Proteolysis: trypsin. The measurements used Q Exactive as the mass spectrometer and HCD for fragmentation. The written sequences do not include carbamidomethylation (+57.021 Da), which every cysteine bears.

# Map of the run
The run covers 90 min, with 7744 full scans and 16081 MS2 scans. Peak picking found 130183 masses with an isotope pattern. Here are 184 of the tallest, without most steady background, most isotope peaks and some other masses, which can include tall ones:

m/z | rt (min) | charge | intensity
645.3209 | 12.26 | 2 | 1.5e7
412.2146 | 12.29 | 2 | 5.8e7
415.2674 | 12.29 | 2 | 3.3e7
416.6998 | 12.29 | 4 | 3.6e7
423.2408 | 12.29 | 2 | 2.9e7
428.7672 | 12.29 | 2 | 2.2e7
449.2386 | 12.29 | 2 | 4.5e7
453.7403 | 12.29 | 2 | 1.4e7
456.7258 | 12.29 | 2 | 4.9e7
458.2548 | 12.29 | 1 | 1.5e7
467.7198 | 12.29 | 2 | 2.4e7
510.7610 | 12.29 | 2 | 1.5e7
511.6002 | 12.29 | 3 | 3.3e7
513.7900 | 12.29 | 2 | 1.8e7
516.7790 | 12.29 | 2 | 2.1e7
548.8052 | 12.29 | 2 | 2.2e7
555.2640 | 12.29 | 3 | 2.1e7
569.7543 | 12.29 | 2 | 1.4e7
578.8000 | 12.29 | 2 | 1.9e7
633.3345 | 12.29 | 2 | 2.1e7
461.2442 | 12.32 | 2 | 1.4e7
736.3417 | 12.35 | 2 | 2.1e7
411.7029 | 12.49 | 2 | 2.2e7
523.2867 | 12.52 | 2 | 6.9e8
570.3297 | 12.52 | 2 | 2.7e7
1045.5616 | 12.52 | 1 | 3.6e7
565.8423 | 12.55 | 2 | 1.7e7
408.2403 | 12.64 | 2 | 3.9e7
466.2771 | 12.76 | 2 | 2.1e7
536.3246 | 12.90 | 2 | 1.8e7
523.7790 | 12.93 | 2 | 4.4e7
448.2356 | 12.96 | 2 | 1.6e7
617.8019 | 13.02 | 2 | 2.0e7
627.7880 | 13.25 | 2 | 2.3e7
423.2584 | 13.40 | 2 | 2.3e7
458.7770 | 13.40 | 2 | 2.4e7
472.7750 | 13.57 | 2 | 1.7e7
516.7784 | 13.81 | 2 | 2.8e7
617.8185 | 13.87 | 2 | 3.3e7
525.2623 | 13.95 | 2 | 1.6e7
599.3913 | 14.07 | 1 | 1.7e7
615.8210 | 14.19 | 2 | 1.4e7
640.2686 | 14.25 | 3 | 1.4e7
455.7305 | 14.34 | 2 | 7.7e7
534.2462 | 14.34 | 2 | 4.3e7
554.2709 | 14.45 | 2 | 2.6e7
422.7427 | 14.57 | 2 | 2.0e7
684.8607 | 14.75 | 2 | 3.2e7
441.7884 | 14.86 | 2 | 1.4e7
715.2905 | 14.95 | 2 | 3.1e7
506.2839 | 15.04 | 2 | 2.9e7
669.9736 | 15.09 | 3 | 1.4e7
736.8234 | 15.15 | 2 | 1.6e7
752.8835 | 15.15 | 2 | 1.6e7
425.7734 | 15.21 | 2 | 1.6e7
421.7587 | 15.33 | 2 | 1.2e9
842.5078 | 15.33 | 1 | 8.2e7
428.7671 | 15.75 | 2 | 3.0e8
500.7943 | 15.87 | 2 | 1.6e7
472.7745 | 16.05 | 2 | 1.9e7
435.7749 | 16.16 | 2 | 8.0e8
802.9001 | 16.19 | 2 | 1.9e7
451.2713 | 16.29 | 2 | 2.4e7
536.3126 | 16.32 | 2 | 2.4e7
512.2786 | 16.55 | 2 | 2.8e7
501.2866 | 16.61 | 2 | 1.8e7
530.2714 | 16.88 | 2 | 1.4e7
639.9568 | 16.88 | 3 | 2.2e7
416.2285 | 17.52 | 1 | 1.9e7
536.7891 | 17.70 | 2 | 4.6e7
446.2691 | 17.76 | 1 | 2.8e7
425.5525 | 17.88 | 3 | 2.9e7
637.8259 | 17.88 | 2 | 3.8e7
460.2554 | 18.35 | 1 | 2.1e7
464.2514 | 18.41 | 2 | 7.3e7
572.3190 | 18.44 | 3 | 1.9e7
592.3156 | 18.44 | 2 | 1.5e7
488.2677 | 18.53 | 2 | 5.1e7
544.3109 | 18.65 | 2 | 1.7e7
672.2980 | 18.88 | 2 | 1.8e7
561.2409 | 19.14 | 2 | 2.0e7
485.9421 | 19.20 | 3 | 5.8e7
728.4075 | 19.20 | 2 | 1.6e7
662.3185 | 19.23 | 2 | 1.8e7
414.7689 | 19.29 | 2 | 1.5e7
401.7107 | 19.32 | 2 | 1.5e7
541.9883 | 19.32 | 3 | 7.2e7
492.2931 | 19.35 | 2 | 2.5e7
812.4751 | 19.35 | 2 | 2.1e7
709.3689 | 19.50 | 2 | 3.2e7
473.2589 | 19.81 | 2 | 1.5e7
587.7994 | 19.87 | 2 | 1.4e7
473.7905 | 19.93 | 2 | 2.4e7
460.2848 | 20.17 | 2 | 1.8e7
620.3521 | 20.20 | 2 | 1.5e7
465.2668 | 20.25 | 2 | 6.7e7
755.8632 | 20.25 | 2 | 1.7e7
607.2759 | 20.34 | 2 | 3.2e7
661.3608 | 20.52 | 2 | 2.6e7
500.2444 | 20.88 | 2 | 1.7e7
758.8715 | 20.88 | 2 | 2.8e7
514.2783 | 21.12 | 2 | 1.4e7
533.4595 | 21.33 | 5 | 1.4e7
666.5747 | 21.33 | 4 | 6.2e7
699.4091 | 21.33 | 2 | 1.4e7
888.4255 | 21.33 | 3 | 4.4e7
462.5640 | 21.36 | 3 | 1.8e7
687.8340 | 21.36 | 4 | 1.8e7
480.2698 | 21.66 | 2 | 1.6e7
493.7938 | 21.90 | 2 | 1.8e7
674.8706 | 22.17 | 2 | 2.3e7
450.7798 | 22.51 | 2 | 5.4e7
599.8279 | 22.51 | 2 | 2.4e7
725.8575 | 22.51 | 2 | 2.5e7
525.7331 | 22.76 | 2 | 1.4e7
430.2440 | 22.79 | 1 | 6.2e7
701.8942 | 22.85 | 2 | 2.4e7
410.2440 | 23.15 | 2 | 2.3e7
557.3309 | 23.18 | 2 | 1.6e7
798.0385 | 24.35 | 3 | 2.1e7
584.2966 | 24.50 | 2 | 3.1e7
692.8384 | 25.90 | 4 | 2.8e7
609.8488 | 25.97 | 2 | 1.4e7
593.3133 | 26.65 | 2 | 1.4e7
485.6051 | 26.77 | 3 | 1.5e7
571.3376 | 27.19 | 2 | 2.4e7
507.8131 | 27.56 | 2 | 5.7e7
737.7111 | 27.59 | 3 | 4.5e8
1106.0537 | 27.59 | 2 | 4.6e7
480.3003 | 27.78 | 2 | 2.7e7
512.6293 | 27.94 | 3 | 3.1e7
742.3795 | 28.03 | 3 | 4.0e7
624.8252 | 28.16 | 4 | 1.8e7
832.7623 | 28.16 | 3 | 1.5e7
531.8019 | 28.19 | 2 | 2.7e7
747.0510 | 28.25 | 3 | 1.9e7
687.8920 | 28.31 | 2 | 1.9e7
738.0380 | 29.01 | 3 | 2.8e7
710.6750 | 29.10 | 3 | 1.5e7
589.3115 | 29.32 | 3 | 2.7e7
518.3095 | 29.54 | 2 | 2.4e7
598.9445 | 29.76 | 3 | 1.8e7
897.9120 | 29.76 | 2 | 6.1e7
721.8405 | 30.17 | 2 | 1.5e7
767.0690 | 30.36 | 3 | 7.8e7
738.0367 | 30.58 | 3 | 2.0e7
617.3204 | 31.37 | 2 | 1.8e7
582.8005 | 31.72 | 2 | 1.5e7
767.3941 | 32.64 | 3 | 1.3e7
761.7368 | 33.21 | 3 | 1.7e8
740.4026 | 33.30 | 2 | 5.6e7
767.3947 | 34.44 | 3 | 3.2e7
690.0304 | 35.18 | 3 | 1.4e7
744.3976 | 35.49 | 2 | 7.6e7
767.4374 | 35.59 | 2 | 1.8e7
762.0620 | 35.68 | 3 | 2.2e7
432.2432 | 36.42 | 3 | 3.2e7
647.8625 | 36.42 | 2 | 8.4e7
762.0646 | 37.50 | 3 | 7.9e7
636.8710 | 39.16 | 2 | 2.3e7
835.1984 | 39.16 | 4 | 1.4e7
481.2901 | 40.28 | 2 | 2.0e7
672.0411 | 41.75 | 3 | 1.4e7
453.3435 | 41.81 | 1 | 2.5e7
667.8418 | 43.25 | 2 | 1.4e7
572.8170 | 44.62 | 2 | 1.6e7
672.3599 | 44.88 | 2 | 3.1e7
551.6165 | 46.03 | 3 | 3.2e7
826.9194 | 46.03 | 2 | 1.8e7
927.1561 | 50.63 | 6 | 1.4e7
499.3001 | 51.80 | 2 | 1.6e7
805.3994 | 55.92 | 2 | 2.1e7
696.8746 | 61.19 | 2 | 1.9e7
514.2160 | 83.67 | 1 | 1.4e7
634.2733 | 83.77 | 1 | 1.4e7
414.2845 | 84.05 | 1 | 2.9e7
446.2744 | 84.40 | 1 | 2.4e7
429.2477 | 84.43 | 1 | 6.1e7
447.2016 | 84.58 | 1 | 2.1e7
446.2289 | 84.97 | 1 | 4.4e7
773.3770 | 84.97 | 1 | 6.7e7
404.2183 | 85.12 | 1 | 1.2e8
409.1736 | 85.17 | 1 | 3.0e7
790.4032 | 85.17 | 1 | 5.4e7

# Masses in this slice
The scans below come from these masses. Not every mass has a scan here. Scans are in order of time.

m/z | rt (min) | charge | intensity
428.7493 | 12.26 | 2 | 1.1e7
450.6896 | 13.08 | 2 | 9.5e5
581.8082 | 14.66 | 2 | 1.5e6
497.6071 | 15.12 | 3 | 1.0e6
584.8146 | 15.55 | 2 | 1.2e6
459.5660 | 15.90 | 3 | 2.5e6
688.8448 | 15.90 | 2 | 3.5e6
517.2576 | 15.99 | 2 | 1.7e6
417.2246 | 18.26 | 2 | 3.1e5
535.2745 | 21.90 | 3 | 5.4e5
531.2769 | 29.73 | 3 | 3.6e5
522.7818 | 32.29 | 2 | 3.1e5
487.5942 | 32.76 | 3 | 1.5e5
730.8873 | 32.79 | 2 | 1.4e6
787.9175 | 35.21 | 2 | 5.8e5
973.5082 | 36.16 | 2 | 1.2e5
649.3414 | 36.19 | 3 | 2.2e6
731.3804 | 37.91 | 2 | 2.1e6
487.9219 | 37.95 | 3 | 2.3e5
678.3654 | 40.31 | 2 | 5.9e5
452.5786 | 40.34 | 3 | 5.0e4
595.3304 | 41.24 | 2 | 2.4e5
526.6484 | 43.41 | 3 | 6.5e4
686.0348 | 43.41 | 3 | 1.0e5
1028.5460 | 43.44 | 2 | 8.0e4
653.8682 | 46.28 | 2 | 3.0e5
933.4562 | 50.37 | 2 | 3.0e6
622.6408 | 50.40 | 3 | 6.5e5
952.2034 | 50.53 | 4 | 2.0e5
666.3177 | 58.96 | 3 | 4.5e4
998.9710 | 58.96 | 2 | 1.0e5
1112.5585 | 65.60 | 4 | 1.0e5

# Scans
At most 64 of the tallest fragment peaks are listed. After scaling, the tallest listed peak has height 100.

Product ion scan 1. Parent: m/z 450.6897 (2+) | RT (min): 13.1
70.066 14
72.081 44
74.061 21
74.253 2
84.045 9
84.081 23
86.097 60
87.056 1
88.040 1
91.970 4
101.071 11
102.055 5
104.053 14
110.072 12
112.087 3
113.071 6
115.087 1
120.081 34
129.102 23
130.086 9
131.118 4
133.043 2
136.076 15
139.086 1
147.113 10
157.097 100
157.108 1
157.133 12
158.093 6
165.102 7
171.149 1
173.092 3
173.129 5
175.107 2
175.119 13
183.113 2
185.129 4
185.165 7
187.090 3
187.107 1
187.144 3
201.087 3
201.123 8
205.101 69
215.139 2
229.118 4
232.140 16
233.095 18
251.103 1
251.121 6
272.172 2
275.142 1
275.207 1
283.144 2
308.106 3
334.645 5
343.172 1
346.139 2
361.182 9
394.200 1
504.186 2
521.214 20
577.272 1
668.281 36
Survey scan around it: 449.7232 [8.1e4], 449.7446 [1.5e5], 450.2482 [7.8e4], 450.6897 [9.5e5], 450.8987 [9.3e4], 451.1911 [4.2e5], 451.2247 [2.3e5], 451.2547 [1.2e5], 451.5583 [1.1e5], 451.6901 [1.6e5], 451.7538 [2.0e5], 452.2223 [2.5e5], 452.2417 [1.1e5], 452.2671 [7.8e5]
Interpreted peaks: y1+ (175.119); y2+ (232.140); y3+ (361.182); y4+ (521.214); y5+ (668.281); y5++ (334.645); b2+ (233.095); y1-H2O+ (157.108); y1-NH3+ (158.093); y3-H2O+ (343.172); y4-NH3+ (504.186); a1+ (74.061); a2+ (205.101); imm. E-H2O (84.045); imm. E (102.055); imm. M (104.053); imm. R-NH3 (112.087); imm. F (120.081); imm. C(cam) (133.043)
Best match: TMFCEGR, 99%

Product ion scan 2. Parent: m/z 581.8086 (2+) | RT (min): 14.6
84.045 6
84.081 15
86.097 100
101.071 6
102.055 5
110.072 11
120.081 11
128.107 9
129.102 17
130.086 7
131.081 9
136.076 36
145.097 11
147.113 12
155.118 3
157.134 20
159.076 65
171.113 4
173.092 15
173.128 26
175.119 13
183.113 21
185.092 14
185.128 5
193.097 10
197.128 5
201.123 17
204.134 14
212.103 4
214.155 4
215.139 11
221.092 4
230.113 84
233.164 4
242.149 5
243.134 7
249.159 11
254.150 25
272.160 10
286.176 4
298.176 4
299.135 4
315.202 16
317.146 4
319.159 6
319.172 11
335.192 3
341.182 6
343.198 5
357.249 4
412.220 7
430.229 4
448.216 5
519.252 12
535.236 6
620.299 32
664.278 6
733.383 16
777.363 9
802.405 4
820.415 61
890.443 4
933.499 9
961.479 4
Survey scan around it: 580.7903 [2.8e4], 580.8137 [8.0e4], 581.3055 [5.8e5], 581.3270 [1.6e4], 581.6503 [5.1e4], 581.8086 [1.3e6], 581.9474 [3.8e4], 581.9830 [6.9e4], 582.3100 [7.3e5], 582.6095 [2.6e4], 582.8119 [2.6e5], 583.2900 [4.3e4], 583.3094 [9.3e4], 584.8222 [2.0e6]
Interpreted peaks: y1+ (175.119); y3+ (319.172); y4+ (448.216); y5+ (519.252); y6+ (620.299); y7+ (733.383); y8+ (820.415); y9+ (933.499); b2+ (159.076); b3+ (230.113); b4+ (343.198); b5+ (430.229); y8-H2O+ (802.405); b3-H2O+ (212.103); b5-H2O+ (412.220); a2+ (131.081); a4+ (315.202); int(TA-CO) (145.097); int(AI-CO) (157.134); int(TA) (173.092); int(IS-CO) (173.128); int(IS-H2O) (183.113); int(AI) (185.128); int(LT-H2O) (197.128); int(IS) (201.123); int(LT) (215.139); int(GAI) (242.149); int(AIS-H2O) (254.150); int(AIS) (272.160); int(LTA) (286.176); imm. E-H2O (84.045); imm. L/I (86.097); imm. E (102.055)
Best match: TGAISLTAEGSR, 99%

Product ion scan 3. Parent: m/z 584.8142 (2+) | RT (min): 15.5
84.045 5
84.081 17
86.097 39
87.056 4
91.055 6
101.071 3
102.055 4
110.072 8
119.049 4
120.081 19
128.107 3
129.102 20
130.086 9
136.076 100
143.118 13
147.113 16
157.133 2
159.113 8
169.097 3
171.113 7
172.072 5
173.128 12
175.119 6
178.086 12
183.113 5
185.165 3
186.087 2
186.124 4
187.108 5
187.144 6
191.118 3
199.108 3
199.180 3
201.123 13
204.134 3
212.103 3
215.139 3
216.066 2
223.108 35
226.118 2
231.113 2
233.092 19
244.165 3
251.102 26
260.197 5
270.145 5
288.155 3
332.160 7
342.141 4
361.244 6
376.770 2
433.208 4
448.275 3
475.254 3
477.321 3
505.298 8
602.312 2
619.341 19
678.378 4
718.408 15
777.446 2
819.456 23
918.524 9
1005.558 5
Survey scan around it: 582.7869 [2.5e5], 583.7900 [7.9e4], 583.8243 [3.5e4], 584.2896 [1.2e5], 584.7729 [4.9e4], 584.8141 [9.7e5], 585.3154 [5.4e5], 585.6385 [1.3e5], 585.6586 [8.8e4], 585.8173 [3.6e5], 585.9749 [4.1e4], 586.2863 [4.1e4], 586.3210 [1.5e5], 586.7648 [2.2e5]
Interpreted peaks: y1+ (147.113); y2+ (260.197); y3+ (361.244); y4+ (448.275); y5+ (505.298); y6+ (619.341); y7+ (718.408); y8+ (819.456); y9+ (918.524); y10+ (1005.558); b2+ (251.102); y1-H2O+ (129.102); y1-NH3+ (130.086); y6-NH3+ (602.312); b2-H2O+ (233.092); b3-H2O+ (332.160); b4-H2O+ (433.208); a2+ (223.108); int(SV-CO) (159.113); int(SV-H2O) (169.097); int(NG) (172.072); int(VT-CO) (173.128); int(VT-H2O) (183.113); int(SV) (187.108); int(TL-CO) (187.144); int(VT) (201.123); int(TL) (215.139); int(SVT-H2O) (270.145); int(SVT) (288.155); imm. K-NH3 (84.081); imm. L/I (86.097); imm. N (87.056); imm. Y (136.076)
Best match: YSVTVNGSTLK, 99%

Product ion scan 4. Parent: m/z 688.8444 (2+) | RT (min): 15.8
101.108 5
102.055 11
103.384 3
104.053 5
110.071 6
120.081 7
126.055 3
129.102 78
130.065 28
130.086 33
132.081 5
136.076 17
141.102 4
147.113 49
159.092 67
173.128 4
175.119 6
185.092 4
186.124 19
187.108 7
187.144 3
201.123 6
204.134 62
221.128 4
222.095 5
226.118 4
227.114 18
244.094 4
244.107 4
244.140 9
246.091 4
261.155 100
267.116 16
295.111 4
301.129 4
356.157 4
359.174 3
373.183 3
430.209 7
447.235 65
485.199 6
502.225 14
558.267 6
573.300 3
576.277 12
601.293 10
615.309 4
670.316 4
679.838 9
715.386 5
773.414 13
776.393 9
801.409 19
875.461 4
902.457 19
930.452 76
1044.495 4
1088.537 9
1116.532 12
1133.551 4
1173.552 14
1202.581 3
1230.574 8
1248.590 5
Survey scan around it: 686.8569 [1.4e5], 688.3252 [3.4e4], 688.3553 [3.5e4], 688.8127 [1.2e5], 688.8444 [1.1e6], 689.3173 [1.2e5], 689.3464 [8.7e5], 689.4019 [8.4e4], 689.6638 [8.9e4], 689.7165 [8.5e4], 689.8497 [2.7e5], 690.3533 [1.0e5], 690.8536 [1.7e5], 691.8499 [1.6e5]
Interpreted peaks: y1+ (147.113); y2+ (204.134); y3+ (261.155); y4+ (447.235); y5+ (576.277); y7+ (776.393); y8+ (875.461); y10+ (1133.551); b2+ (244.140); b3+ (373.183); b4+ (502.225); b5+ (601.293); b7+ (801.409); b8+ (930.452); b9+ (1116.532); b10+ (1173.552); b11+ (1230.574); y1-H2O+ (129.102); y1-NH3+ (130.086); y2-H2O+ (186.124); y2-NH3+ (187.108); y4-NH3+ (430.209); y5-H2O+ (558.267); b2-NH3+ (227.114); b3-NH3+ (356.157); b4-NH3+ (485.199); b6-H2O+ (670.316); a5+ (573.300); a7+ (773.414); a8+ (902.457); a9+ (1088.537); a11+ (1202.581); precursor-H2O++ (679.838); int(SL-CO) (173.128); int(SL) (201.123); int(WG) (244.107); int(WGG) (301.129); imm. K (101.108); imm. E (102.055); imm. W (159.092)
Best match: SREEVSLEWGGK, 99%

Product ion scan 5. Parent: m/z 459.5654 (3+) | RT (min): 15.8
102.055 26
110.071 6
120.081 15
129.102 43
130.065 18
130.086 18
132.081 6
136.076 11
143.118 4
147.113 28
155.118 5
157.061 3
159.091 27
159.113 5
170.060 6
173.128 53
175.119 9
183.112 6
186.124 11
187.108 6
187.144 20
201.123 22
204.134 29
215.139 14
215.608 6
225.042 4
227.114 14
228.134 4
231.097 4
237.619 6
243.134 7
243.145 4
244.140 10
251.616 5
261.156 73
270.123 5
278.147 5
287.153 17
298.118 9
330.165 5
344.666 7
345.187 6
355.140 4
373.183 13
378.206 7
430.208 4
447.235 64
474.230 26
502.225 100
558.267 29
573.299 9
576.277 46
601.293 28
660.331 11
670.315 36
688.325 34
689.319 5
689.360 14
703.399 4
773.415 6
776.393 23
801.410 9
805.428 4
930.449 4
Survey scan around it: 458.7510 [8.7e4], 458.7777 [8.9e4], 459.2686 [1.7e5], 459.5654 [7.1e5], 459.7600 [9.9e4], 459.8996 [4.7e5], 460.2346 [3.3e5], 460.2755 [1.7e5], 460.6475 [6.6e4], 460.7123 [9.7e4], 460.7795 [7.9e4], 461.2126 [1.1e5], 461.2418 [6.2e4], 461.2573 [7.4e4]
Same neutral mass as scan 4, at another charge and at about the same time. Shared peaks include scan 4's b7+, b8+, y1+, y2+, y3+, y4+, y5+ and y7+.
Interpreted peaks: y1+ (147.113); y2+ (204.134); y3+ (261.156); y4+ (447.235); y5+ (576.277); y6+ (689.360); y6++ (345.187); y7+ (776.393); b2+ (244.140); b3+ (373.183); b4+ (502.225); b4++ (251.616); b5+ (601.293); b6+ (688.325); b6++ (344.666); b7+ (801.410); b8+ (930.449); y1-H2O+ (129.102); y1-NH3+ (130.086); y2-H2O+ (186.124); y2-NH3+ (187.108); y3-H2O+ (243.145); y4-NH3+ (430.208); y4-NH3++ (215.608); y5-H2O+ (558.267); b2-NH3+ (227.114); b6-H2O+ (670.315); a4+ (474.230); a5+ (573.299); a6+ (660.331); a7+ (773.415); int(SL-CO) (173.128); int(SL-H2O) (183.112); int(SL) (201.123); int(LE-CO) (215.139); int(LE) (243.134); int(SLE) (330.165); imm. E (102.055); imm. W (159.091)
Best match: SREEVSLEWGGK, 99%

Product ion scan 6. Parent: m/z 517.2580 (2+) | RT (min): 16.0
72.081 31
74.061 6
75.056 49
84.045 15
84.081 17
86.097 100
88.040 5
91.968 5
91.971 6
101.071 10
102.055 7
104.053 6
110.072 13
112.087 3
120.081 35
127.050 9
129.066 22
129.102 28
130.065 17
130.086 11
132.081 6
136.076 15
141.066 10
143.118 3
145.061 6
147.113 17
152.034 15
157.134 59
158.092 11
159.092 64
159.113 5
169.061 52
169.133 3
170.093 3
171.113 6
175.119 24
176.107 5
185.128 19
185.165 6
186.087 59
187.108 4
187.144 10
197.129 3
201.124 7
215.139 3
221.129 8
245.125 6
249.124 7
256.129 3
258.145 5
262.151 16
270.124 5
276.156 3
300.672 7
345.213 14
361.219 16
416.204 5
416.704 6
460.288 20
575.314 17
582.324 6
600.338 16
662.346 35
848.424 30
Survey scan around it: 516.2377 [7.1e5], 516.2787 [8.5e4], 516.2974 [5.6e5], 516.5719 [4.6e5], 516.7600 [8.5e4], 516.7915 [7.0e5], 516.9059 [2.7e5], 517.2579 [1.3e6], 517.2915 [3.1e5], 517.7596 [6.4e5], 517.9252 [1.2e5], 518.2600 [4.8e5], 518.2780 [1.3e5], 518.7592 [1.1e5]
Interpreted peaks: y1+ (175.119); y2+ (262.151); y3+ (361.219); y4+ (460.288); y5+ (575.314); y6+ (662.346); y7+ (848.424); b2+ (186.087); y2-NH3+ (245.125); y7-NH3++ (416.204); b2-NH3+ (169.061); a2+ (158.092); imm. V (72.081); imm. Q-NH3 (84.045); imm. D (88.040); imm. Q (101.071); imm. R-NH3 (112.087); imm. W (159.092); y7-NH3++ isotope (416.704)
Best match: GQWSDVVSR, 99%

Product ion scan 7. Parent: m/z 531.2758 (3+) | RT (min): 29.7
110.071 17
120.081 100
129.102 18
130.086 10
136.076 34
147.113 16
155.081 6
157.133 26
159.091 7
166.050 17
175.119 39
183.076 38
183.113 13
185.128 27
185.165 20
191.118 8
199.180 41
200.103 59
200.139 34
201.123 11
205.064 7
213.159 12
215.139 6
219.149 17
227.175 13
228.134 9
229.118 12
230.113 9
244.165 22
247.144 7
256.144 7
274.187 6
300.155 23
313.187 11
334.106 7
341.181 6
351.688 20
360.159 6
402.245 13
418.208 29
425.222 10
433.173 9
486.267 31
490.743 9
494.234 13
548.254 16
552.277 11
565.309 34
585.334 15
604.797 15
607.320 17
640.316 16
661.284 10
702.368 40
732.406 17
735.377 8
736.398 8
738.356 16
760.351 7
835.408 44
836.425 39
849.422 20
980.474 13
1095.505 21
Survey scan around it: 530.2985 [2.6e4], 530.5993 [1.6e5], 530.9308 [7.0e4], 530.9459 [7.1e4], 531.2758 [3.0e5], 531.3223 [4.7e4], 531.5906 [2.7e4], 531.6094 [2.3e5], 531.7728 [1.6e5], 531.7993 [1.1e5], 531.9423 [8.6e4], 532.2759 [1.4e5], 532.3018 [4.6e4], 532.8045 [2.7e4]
Interpreted peaks: y1+ (147.113); y2+ (244.165); y5+ (486.267); y6+ (585.334); y7+ (732.406); b2+ (205.064); b3+ (334.106); b4+ (433.173); b6+ (661.284); b7+ (760.351); y1-H2O+ (129.102); y1-NH3+ (130.086); y3-NH3+ (341.181); int(VGA) (228.134); imm. F (120.081)
Best match: M[Oxidation]GEVVEVVFVGANPK isolated at M+1, 90%

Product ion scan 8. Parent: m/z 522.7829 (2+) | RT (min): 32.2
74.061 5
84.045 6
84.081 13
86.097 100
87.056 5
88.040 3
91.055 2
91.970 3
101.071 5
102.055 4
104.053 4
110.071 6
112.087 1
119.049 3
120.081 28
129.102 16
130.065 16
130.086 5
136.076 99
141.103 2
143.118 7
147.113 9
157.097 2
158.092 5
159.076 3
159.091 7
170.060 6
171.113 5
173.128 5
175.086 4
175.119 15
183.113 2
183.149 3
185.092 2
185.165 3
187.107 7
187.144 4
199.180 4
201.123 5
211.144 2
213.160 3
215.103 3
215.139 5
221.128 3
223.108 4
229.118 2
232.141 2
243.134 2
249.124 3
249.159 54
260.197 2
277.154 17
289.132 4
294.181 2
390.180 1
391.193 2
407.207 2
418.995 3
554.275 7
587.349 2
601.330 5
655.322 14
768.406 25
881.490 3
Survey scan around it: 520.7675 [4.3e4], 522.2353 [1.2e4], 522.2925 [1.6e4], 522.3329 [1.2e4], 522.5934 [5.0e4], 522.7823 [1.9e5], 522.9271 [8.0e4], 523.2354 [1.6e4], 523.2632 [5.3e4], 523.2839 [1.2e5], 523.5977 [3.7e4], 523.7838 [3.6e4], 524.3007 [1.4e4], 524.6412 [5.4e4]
Interpreted peaks: y1+ (175.119); y3+ (407.207); y4+ (554.275); y5+ (655.322); y6+ (768.406); y7+ (881.490); b2+ (277.154); y1-NH3+ (158.092); y2-NH3+ (289.132); y3-NH3+ (390.180); a2+ (249.159); int(LT-CO) (187.144); int(LT) (215.139); int(TF-CO) (221.128); int(TF) (249.124); imm. T (74.061); imm. L/I (86.097); imm. M (104.053); imm. R-NH3 (112.087); imm. F (120.081); imm. Y (136.076)
Best match: YLLTFTMR, 99%

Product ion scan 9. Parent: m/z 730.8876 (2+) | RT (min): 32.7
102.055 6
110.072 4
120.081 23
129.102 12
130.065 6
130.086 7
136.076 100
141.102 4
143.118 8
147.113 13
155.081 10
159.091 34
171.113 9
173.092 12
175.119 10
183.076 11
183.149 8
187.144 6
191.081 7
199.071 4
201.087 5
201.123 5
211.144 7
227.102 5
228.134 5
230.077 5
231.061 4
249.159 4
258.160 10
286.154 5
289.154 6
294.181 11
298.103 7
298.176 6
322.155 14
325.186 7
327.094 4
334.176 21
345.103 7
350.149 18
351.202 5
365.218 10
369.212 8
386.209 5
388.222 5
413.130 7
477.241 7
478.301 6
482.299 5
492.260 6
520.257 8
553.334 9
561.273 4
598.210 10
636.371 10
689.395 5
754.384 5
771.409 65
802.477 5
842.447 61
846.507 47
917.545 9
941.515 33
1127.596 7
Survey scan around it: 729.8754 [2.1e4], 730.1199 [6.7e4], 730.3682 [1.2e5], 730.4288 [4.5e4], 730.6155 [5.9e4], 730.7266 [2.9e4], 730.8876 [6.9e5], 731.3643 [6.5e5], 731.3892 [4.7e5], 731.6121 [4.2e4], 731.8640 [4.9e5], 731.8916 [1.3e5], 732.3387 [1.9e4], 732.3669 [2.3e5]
Interpreted peaks: y1+ (175.119); y5+ (561.273); y7+ (771.409); y7++ (386.209); y8+ (842.447); y9+ (941.515); y10+ (1127.596); b2+ (171.113); b3+ (334.176); b4+ (520.257); y7-NH3+ (754.384); a2+ (143.118); a4+ (492.260); int(PL-CO) (183.149); int(PL) (211.144); int(LN) (228.134); int(WV-CO) (258.160); int(WV) (286.154); int(YW-CO) (322.155); int(PLN) (325.186); int(YW) (350.149); imm. Y (136.076); imm. W (159.091)
Best match: GLYWVAPLNTNGR, 99%

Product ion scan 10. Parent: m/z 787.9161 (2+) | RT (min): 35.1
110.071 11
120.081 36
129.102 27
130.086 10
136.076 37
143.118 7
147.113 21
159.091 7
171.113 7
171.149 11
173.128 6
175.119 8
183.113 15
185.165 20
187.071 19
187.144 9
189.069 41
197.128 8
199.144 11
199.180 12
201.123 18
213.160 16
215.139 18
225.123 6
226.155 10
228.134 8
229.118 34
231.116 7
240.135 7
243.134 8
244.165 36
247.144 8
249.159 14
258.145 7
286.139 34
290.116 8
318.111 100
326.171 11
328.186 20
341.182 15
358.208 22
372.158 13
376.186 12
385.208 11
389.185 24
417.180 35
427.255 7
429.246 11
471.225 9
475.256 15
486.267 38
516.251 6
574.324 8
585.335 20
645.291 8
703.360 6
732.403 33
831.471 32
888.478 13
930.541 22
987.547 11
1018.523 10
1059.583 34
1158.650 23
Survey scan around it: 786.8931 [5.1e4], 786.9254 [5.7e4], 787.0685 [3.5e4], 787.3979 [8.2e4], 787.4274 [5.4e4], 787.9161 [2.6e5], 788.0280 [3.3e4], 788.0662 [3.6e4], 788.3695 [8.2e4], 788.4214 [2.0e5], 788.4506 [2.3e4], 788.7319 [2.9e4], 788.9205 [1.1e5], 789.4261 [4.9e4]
Interpreted peaks: y1+ (147.113); y2+ (244.165); y3+ (358.208); y4+ (429.246); y5+ (486.267); y6+ (585.335); y7+ (732.403); y8+ (831.471); y9+ (930.541); y10+ (1059.583); y11+ (1158.650); b2+ (189.069); b3+ (318.111); b4+ (417.180); b5+ (516.251); b6+ (645.291); y1-H2O+ (129.102); y1-NH3+ (130.086); y2-H2O+ (226.155); y3-NH3+ (341.182); a3+ (290.116); a4+ (389.185); int(VV-CO) (171.149); int(GE) (187.071); int(VV) (199.144); int(EV-CO) (201.123); int(VGA) (228.134); int(EV) (229.118); int(VF) (247.144); int(GEV) (286.139); int(EVV) (328.186); int(GEVV) (385.208); int(VVEV) (427.255); int(EVVF) (475.256); imm. F (120.081)
Best match: MGEVVEVVFVGANPK, 99%

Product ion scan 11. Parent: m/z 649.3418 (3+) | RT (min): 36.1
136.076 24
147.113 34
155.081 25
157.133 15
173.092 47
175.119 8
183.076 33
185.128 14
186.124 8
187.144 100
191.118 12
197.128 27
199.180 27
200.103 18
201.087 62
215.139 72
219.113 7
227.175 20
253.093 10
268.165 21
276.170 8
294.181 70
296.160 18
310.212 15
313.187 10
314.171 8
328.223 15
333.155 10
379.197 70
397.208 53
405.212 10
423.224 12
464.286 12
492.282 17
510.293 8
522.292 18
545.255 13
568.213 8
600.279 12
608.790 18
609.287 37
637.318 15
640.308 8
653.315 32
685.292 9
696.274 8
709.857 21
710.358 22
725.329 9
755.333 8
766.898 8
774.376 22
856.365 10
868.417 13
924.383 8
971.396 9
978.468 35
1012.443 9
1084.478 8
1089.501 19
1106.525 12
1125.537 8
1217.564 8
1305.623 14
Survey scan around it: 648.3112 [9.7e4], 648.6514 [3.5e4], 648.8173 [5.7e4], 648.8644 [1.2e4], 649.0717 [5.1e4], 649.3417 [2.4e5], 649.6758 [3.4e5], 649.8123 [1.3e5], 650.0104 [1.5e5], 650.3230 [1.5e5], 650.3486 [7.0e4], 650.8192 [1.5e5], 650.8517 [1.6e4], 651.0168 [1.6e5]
Interpreted peaks: y1+ (147.113); y2+ (294.181); y3+ (423.224); y4+ (522.292); y5+ (637.318); y6+ (774.376); y8+ (978.468); y9+ (1106.525); y11+ (1305.623); y11++ (653.315); y12++ (709.857); b2+ (201.087); b3+ (314.171); y2-H2O+ (276.170); y3-H2O+ (405.212); y9-NH3+ (1089.501); y9-NH3++ (545.255); y10-NH3+ (1217.564); y10-H2O++ (608.790); y10-NH3++ (609.287); b2-H2O+ (183.076); b3-H2O+ (296.160); b4-H2O+ (397.208); b5-H2O+ (510.293); a2+ (173.092); int(AL-CO) (157.133); int(AL) (185.128); int(LT-CO) (187.144); int(LT-H2O) (197.128); int(LL-CO) (199.180); int(AQ) (200.103); int(LT) (215.139); int(LL) (227.175); int(HD) (253.093); int(LTL-H2O) (310.212); int(LAQ) (313.187); int(LTL) (328.223); int(QGF) (333.155); y12++ isotope (710.358)
Best match: EALTLLAQQGFHDVEFK, 99%

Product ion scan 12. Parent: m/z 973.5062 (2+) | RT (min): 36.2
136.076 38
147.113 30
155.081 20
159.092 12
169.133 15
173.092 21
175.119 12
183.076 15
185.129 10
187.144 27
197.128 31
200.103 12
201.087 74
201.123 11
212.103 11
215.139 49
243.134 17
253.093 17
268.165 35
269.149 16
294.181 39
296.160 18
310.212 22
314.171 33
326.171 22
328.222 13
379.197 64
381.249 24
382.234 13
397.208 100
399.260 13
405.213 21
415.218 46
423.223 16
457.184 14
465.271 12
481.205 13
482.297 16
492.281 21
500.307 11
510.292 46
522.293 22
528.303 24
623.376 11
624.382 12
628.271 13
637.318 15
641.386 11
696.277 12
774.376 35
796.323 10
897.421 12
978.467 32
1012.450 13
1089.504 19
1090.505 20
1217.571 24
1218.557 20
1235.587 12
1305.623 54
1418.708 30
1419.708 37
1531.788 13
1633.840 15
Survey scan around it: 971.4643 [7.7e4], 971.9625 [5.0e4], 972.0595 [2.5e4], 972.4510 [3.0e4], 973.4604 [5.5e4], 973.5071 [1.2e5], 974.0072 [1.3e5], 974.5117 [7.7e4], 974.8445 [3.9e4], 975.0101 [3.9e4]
The same neutral mass as scan 11, at another charge and at about the same time. Recurring here: scan 11's y1+, y2+, y3+, y4+, y5+, y6+, y8+ and y11+.
Interpreted peaks: y1+ (147.113); y2+ (294.181); y3+ (423.223); y4+ (522.293); y5+ (637.318); y6+ (774.376); y8+ (978.467); y11+ (1305.623); y12+ (1418.708); y13+ (1531.788); b2+ (201.087); b3+ (314.171); b4+ (415.218); b5+ (528.303); b6+ (641.386); y3-H2O+ (405.213); y9-NH3+ (1089.504); b2-H2O+ (183.076); b3-H2O+ (296.160); b4-H2O+ (397.208); b5-H2O+ (510.292); b6-H2O+ (623.376); a2+ (173.092); a5+ (500.307); int(AL) (185.129); int(LT-CO) (187.144); int(LT-H2O) (197.128); int(AQ) (200.103); int(LT) (215.139); int(HD) (253.093); int(LTL-H2O) (310.212); int(LTL) (328.222); int(ALTL) (399.260); int(GFHD) (457.184); int(HDVE) (481.205); y9-NH3+ isotope (1090.505); y12+ isotope (1419.708)
Best match: EALTLLAQQGFHDVEFK, 99%

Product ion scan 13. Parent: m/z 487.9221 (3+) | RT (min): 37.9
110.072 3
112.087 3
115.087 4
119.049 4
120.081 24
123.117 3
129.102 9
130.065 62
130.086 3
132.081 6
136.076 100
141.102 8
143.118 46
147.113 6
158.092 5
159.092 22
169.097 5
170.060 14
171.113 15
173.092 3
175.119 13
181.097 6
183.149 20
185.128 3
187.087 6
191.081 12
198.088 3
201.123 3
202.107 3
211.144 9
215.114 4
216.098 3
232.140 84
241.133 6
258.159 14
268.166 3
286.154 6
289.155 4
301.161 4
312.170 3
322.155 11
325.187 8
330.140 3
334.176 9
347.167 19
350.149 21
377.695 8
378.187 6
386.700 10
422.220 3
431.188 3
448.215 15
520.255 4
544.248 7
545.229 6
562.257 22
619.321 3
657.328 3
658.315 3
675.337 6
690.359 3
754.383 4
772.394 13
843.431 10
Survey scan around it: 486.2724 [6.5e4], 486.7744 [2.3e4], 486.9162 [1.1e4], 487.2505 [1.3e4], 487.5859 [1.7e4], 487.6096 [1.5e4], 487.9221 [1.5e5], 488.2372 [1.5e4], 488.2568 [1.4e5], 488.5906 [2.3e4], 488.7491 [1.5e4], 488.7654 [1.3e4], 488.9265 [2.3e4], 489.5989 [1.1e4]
Relative to scan 9, the neutral mass is about 0.98 Da heavier. Recurring here: scan 9's b2+, b3+, b4+ and y1+. Shifted by that mass, divided by the ion's charge: scan 9's y5+ to 562.257, y7+ to 772.394, y7++ to 386.700, y8+ to 843.431.
Interpreted peaks: y1+ (175.119); y2+ (232.140); y3+ (347.167); y4+ (448.215); y5+ (562.257); y6+ (675.337); y7+ (772.394); y7++ (386.700); y8+ (843.431); y8++ (422.220); b2+ (171.113); b3+ (334.176); b4+ (520.255); b5+ (619.321); b6+ (690.359); y1-NH3+ (158.092); y2-NH3+ (215.114); y3-NH3+ (330.140); y4-NH3+ (431.188); y4-NH3++ (216.098); y5-H2O+ (544.248); y5-NH3+ (545.229); y6-H2O+ (657.328); y6-NH3+ (658.315); y7-H2O+ (754.383); y7-H2O++ (377.695); y7-NH3++ (378.187); a2+ (143.118); int(AP-CO) (141.102); int(AP) (169.097); int(PL-CO) (183.149); int(PL) (211.144); int(WV-CO) (258.159); int(VAP) (268.166); int(WV) (286.154); int(YW-CO) (322.155); int(PLN) (325.187); int(YW) (350.149); imm. R-NH3 (112.087); imm. Y (136.076); imm. W (159.092)
Best match: GLYWVAPLNTN[Deamidated]GR, 99%

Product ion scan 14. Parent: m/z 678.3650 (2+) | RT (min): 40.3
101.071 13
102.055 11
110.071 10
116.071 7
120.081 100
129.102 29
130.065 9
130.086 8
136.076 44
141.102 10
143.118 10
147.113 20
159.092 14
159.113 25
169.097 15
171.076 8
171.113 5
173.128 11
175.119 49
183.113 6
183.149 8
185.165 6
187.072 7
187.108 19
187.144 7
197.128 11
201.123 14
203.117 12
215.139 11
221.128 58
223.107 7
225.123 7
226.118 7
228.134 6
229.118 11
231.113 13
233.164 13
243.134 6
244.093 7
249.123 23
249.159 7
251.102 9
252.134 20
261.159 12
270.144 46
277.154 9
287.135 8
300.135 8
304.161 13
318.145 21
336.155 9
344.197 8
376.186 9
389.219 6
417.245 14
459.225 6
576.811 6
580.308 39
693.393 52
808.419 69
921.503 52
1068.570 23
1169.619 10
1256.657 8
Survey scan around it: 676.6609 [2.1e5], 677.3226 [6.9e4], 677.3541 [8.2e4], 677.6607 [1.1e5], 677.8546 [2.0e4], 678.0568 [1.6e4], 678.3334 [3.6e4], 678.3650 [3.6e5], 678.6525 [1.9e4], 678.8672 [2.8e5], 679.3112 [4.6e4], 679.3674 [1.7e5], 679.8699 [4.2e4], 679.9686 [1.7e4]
Interpreted peaks: y1+ (175.119); y2+ (304.161); y3+ (417.245); y4+ (580.308); y5+ (693.393); y6+ (808.419); y7+ (921.503); y8+ (1068.570); y9+ (1169.619); y10+ (1256.657); b2+ (187.108); y2-NH3+ (287.135); b2-H2O+ (169.097); b3-H2O+ (270.144); a2+ (159.113); int(LD-CO) (201.123); int(IE-CO) (215.139); int(TF-CO) (221.128); int(IE-H2O) (225.123); int(LD) (229.118); int(TF-H2O) (231.113); int(FL-CO) (233.164); int(IE) (243.134); int(TF) (249.123); int(IY-CO) (249.159); int(FL) (261.159); int(IY) (277.154); int(STF-H2O) (318.145); int(STF) (336.155); int(FLD) (376.186); imm. E (102.055); imm. F (120.081); imm. Y (136.076)
Best match: VSTFLDIYIER, 99%

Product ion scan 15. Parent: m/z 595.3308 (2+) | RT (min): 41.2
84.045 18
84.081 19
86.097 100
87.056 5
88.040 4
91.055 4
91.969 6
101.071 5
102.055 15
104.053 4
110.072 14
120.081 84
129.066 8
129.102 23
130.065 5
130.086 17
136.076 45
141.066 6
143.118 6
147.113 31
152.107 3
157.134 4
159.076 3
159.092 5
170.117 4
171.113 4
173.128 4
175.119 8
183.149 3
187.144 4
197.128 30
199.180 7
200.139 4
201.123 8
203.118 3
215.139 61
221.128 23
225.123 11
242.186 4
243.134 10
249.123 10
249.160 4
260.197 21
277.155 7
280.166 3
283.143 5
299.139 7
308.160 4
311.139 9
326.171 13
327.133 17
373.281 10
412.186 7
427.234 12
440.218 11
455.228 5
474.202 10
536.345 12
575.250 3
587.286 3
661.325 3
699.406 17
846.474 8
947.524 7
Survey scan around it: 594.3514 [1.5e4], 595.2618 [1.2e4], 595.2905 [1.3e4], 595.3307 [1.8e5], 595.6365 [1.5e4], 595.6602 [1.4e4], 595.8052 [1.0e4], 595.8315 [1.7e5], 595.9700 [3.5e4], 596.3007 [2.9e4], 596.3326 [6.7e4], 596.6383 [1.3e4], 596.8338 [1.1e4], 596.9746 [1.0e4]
Interpreted peaks: y1+ (147.113); y2+ (260.197); y3+ (373.281); y4+ (536.345); y5+ (699.406); y6+ (846.474); y7+ (947.524); b2+ (243.134); y1-H2O+ (129.102); y1-NH3+ (130.086); y2-H2O+ (242.186); b2-H2O+ (225.123); b3-H2O+ (326.171); a1+ (102.055); a2+ (215.139); int(TF-CO) (221.128); int(TF) (249.123); int(YL-CO) (249.160); int(YL) (277.155); int(FY-CO) (283.143); int(YY-CO) (299.139); int(FY) (311.139); int(YY) (327.133); int(TFY) (412.186); int(YYL) (440.218); int(FYY) (474.202); int(TFYY) (575.250); int(FYYL) (587.286); imm. E-H2O (84.045); imm. K-NH3 (84.081); imm. L/I (86.097); imm. F (120.081); imm. Y (136.076)
Best match: ELTFYYLIK, 99%

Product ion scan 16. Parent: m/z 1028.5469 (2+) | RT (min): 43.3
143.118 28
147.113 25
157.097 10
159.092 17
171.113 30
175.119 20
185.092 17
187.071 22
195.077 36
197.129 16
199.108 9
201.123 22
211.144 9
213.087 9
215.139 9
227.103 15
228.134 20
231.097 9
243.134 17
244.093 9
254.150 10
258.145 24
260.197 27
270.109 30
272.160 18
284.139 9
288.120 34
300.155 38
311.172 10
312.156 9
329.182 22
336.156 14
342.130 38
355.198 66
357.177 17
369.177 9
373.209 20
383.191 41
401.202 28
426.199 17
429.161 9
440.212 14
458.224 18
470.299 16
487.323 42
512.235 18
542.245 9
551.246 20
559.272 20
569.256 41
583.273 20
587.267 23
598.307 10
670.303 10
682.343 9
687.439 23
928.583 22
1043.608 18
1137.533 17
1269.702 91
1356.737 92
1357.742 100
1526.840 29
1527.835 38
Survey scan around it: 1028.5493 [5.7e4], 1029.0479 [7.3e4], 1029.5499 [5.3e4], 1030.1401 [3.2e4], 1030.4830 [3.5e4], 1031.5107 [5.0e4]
Interpreted peaks: y1+ (147.113); y2+ (260.197); y4+ (487.323); y6+ (687.439); y8+ (928.583); y9+ (1043.608); y11+ (1269.702); y12+ (1356.737); y14+ (1526.840); b2+ (231.097); b3+ (288.120); b4+ (401.202); b6+ (587.267); y4-NH3+ (470.299); b2-H2O+ (213.087); b3-H2O+ (270.109); b4-H2O+ (383.191); b5-H2O+ (512.235); b6-H2O+ (569.256); b7-H2O+ (682.343); a4+ (373.209); a6+ (559.272); int(GL-CO) (143.118); int(SP-CO) (157.097); int(GL) (171.113); int(SP) (185.092); int(EG) (187.071); int(PE-CO) (199.108); int(IS) (201.123); int(LE-CO) (215.139); int(PE) (227.103); int(QV) (228.134); int(LE) (243.134); int(TGL-H2O) (254.150); int(GIS) (258.145); int(TGL) (272.160); int(GLE) (300.155); int(IQS-H2O) (311.172); int(IQS) (329.182); int(PED) (342.130); int(GISP) (355.198); int(DIQ) (357.177); int(SPED) (429.161); int(PEDIQ) (583.273); int(PEDIQS) (670.303); y12+ isotope (1357.742); y14+ isotope (1527.835)
Best match: ETGLEGISPEDIQSIQVLK, 99%

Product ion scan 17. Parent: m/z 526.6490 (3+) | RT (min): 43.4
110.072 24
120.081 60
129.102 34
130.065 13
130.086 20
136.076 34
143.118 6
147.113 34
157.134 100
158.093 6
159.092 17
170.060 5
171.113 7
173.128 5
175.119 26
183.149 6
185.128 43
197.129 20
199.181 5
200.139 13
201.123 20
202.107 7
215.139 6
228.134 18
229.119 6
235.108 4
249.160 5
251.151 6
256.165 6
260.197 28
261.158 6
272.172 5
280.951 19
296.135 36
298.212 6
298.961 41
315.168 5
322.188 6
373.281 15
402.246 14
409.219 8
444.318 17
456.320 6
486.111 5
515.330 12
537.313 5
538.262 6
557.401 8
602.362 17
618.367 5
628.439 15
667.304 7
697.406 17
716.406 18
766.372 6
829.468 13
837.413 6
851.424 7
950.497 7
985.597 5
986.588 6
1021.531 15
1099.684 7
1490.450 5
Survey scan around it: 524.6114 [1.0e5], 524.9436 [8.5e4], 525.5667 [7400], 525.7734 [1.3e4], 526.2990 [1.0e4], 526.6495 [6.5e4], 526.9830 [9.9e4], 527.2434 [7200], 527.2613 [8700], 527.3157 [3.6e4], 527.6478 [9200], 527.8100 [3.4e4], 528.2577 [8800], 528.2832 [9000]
Interpreted peaks: y1+ (147.113); y2+ (260.197); y3+ (373.281); y4+ (444.318); y5+ (557.401); y6+ (628.439); y9+ (985.597); y11++ (618.367); y13++ (697.406); b2+ (185.128); b8+ (851.424); b9+ (950.497); b10+ (1021.531); y1-H2O+ (129.102); y1-NH3+ (130.086); a2+ (157.134); int(ALA) (256.165); int(TGH) (296.135); int(LAL) (298.212); int(LTGH) (409.219); imm. H (110.072)
Best match: ALTGHLEEVALALLK, 99%

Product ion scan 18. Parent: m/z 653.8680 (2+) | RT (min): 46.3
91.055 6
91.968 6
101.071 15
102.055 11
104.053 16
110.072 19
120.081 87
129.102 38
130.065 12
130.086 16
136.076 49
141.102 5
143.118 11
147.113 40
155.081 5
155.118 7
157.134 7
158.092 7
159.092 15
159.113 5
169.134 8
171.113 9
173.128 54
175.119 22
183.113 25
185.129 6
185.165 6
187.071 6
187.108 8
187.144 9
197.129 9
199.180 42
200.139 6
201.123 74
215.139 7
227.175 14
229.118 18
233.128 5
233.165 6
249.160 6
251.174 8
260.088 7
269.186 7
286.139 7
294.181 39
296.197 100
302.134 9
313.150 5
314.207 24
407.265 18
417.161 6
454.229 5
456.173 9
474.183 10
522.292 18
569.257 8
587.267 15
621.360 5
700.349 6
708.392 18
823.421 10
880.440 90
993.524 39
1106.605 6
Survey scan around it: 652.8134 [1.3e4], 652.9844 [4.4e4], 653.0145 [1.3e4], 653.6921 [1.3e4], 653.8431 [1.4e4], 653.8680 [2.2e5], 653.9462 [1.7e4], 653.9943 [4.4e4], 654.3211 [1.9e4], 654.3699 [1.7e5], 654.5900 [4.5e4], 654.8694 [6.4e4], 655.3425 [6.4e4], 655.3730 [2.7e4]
Interpreted peaks: y1+ (147.113); y2+ (294.181); y3+ (407.265); y4+ (522.292); y5+ (621.360); y6+ (708.392); y7+ (823.421); y8+ (880.440); y9+ (993.524); y10+ (1106.605); b2+ (201.123); b3+ (314.207); y1-H2O+ (129.102); y1-NH3+ (130.086); b2-H2O+ (183.113); b3-H2O+ (296.197); a2+ (173.128); int(LG-CO) (143.118); int(SV-CO) (159.113); int(LG) (171.113); int(SV) (187.108); int(LL-CO) (199.180); int(LL) (227.175); int(DI) (229.118); int(GDS) (260.088); int(LGD) (286.139); int(DSV) (302.134); int(DSVD) (417.161); imm. F (120.081)
Best match: LSLLGDSVDIFK, 99%

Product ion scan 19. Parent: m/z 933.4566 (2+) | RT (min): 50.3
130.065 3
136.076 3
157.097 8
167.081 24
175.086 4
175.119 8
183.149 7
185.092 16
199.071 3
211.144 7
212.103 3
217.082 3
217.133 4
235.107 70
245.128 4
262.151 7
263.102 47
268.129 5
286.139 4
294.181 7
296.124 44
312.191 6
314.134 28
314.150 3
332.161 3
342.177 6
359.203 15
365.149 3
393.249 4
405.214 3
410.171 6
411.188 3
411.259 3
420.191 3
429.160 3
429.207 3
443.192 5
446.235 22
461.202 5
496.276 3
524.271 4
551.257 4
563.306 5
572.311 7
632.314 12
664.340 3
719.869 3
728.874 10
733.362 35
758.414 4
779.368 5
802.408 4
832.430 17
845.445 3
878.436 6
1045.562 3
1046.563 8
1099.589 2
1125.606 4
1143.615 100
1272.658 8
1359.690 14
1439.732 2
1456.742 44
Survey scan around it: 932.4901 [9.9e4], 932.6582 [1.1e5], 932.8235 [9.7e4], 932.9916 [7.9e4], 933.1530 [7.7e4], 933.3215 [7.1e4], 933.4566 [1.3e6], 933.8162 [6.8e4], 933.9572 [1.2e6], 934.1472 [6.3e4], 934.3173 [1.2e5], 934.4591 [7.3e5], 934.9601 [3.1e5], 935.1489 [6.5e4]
Interpreted peaks: y1+ (175.119); y2+ (262.151); y3+ (359.203); y4+ (446.235); y5+ (632.314); y6+ (733.362); y7+ (832.430); y9+ (1046.563); y10+ (1143.615); y10++ (572.311); y11+ (1272.658); y12+ (1359.690); y13+ (1456.742); y13++ (728.874); y14++ (802.408); b2+ (263.102); b3+ (410.171); y3-NH3+ (342.177); y4-NH3+ (429.207); y10-H2O+ (1125.606); y10-H2O++ (563.306); y13-H2O++ (719.869); a2+ (235.107); int(PS-CO) (157.097); int(PS-H2O) (167.081); int(PL-CO) (183.149); int(PS) (185.092); int(SE-H2O) (199.071); int(PL) (211.144); int(SE) (217.082); int(FP-CO) (217.133); int(FP) (245.128); int(PLT-H2O) (294.181); int(PSE-H2O) (296.124); int(PLT) (312.191); int(PSE) (314.134); int(FPS-H2O) (314.150); int(FPS) (332.161); int(PSEP) (411.188); int(PLTV) (411.259); int(FPSE) (461.202); int(PSEPL) (524.271)
Best match: DFFPSEPLTVTWSPSR, 99%

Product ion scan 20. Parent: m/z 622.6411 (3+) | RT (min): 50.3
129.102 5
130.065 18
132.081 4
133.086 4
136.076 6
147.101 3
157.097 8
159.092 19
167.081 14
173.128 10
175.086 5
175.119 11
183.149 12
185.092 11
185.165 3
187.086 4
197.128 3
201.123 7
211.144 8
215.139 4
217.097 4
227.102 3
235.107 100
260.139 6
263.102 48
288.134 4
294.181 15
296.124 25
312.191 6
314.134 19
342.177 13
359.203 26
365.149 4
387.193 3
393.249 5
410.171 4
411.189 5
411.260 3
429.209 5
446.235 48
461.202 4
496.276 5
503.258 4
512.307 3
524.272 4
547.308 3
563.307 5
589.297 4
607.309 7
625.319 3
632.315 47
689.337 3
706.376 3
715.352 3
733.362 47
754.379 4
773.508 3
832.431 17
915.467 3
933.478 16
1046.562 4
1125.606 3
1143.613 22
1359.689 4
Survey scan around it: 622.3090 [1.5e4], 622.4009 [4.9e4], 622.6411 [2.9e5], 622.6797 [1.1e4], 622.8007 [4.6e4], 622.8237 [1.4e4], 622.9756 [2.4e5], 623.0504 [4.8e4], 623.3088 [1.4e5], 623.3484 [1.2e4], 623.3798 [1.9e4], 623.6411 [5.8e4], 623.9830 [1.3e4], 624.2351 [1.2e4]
The same neutral mass as scan 19, at another charge and at about the same time. The peaks in common include scan 19's y3+, y4+, y5+, y6+, y7+, y9+, y10+ and y12+.
Interpreted peaks: y1+ (175.119); y3+ (359.203); y4+ (446.235); y5+ (632.315); y6+ (733.362); y7+ (832.431); y8+ (933.478); y9+ (1046.562); y10+ (1143.613); y12+ (1359.689); b2+ (263.102); b3+ (410.171); y3-NH3+ (342.177); y4-NH3+ (429.209); y6-H2O+ (715.352); y8-H2O+ (915.467); y10-H2O+ (1125.606); y10-H2O++ (563.307); a2+ (235.107); int(PS-CO) (157.097); int(PS-H2O) (167.081); int(TV-CO) (173.128); int(PL-CO) (183.149); int(PS) (185.092); int(LT-H2O) (197.128); int(TV) (201.123); int(PL) (211.144); int(LT) (215.139); int(EP) (227.102); int(TW-CO) (260.139); int(TW) (288.134); int(PLT-H2O) (294.181); int(PSE-H2O) (296.124); int(PLT) (312.191); int(PSE) (314.134); int(PSEP) (411.189); int(PLTV) (411.260); int(FPSE) (461.202); int(PLTVT) (512.307); int(PSEPL) (524.272); int(PSEPLT) (625.319); imm. W (159.092)
Best match: DFFPSEPLTVTWSPSR, 99%

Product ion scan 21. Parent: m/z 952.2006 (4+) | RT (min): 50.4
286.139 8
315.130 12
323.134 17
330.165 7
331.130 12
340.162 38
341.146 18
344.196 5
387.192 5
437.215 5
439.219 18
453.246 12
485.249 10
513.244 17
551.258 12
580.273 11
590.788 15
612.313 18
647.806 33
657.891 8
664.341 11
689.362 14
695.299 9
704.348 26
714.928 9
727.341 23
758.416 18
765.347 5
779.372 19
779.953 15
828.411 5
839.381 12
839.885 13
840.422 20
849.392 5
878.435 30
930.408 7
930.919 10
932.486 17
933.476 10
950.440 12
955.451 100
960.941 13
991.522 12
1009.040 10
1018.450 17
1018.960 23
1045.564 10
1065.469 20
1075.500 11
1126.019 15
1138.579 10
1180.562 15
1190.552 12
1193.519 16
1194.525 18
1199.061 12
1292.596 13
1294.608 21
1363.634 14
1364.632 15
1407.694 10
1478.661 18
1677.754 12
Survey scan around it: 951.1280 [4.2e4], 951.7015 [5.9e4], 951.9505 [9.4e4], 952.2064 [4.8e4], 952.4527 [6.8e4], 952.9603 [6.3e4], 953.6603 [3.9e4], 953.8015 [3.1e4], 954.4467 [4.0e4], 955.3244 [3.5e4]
Interpreted peaks: none
Best match: unidentified

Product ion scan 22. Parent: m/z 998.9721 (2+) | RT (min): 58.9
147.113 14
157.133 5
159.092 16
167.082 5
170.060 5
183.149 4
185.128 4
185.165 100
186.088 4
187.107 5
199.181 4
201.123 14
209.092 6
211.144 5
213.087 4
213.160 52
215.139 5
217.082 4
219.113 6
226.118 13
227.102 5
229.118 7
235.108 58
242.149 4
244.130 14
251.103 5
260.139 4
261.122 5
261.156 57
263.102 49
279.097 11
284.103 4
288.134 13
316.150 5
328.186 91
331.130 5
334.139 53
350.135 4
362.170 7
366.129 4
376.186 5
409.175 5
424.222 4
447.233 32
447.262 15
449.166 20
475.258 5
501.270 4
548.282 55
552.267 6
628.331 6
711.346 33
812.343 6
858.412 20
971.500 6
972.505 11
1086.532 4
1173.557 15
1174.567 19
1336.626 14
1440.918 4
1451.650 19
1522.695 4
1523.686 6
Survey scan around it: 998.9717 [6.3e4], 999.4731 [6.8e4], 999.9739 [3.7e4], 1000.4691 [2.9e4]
Interpreted peaks: y1+ (147.113); y2+ (261.156); y3+ (447.233); y4+ (548.282); y5+ (711.346); y6+ (858.412); y7+ (971.500); y8+ (1086.532); y9+ (1173.557); y10+ (1336.626); y11+ (1451.650); y12+ (1522.695); b2+ (213.160); b3+ (328.186); b4+ (475.258); y2-NH3+ (244.130); a2+ (185.165); a4+ (447.262); int(DL-CO) (201.123); int(FA) (219.113); int(DL) (229.118); int(DF-CO) (235.108); int(YS) (251.103); int(TW-CO) (260.139); int(DF) (263.102); int(DY) (279.097); int(TW) (288.134); int(SDL) (316.150); int(DFA) (334.139); int(ADY) (350.135); int(VDF) (362.170); int(DYS) (366.129); int(DLF) (376.186); int(LFY) (424.222); int(DFAD) (449.166); imm. W (159.092); y9+ isotope (1174.567); y12+ isotope (1523.686)
Best match: LVDFADYSDLFYTWNK, 99%

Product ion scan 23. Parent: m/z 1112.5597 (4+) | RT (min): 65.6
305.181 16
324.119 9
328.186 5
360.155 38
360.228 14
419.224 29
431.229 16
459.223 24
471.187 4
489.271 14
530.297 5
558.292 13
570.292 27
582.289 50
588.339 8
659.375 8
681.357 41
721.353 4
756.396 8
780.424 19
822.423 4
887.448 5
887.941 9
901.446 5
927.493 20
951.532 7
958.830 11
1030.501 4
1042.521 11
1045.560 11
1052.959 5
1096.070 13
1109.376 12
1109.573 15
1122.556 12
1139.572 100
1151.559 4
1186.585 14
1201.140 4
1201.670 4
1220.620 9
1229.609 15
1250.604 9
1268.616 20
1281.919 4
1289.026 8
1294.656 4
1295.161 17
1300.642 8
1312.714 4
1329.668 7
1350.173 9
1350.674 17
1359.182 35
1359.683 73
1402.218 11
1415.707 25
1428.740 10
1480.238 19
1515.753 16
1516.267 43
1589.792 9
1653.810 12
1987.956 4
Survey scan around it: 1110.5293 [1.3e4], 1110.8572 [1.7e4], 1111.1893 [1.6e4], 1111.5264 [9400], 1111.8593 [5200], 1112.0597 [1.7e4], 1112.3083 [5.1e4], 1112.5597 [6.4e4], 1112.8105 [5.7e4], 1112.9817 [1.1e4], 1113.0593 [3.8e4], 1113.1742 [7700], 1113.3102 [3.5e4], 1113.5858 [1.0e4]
Interpreted peaks: y3+ (305.181); y4+ (419.224); y5+ (582.289); y6+ (681.357); y7+ (780.424); y8+ (927.493); y9+ (1042.521); y10+ (1139.572); y10++ (570.292); y11+ (1268.616); b3+ (360.228); b4+ (489.271); b5+ (588.339); b6+ (659.375); b15++ (887.448); b22++ (1294.656); b23++ (1359.182); b25++ (1480.238); b26++ (1515.753); b28++ (1653.810); y10-NH3+ (1122.556); y11-H2O+ (1250.604); b13-NH3++ (756.396); b23-H2O++ (1350.173); b23-NH3++ (1350.674); int(VEV) (328.186); int(PDF) (360.155); int(PDFV) (459.223); int(PDFVV) (558.292); int(PDFVVY) (721.353); b22++ isotope (1295.161); b23++ isotope (1359.683); b26++ isotope (1516.267)
Best match: FIVEVAWQAHFVTNMFIRPTAEELEAFEPDFVVYNASK isolated at M+2, 85%; else anything else, 15%

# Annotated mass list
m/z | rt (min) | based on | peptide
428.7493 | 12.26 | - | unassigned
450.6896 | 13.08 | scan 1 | TMFCEGR
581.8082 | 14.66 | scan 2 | TGAISLTAEGSR
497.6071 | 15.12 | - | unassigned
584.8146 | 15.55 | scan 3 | YSVTVNGSTLK
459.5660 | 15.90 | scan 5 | SREEVSLEWGGK
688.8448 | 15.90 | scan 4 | SREEVSLEWGGK
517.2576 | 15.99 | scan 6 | GQWSDVVSR
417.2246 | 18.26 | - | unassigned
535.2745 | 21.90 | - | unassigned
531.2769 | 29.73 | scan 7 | M[Oxidation]GEVVEVVFVGANPK isolated at M+1
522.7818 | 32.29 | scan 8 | YLLTFTMR
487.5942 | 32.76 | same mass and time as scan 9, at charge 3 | GLYWVAPLNTNGR
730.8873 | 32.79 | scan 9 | GLYWVAPLNTNGR
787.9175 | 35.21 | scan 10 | MGEVVEVVFVGANPK
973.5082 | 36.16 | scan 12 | EALTLLAQQGFHDVEFK
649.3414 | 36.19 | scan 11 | EALTLLAQQGFHDVEFK
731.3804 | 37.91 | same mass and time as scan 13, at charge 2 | GLYWVAPLNTN[Deamidated]GR
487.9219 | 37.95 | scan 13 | GLYWVAPLNTN[Deamidated]GR
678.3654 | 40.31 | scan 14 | VSTFLDIYIER
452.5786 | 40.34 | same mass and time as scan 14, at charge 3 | VSTFLDIYIER
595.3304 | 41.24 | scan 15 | ELTFYYLIK
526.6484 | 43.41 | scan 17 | ALTGHLEEVALALLK
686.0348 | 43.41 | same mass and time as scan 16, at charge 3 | ETGLEGISPEDIQSIQVLK
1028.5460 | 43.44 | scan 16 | ETGLEGISPEDIQSIQVLK
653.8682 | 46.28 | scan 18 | LSLLGDSVDIFK
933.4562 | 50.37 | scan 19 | DFFPSEPLTVTWSPSR
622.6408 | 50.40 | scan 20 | DFFPSEPLTVTWSPSR
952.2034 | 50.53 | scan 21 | unassigned
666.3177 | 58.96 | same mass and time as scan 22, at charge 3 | LVDFADYSDLFYTWNK
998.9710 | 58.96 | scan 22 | LVDFADYSDLFYTWNK
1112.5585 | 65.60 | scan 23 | FIVEVAWQAHFVTNMFIRPTAEELEAFEPDFVVYNASK isolated at M+2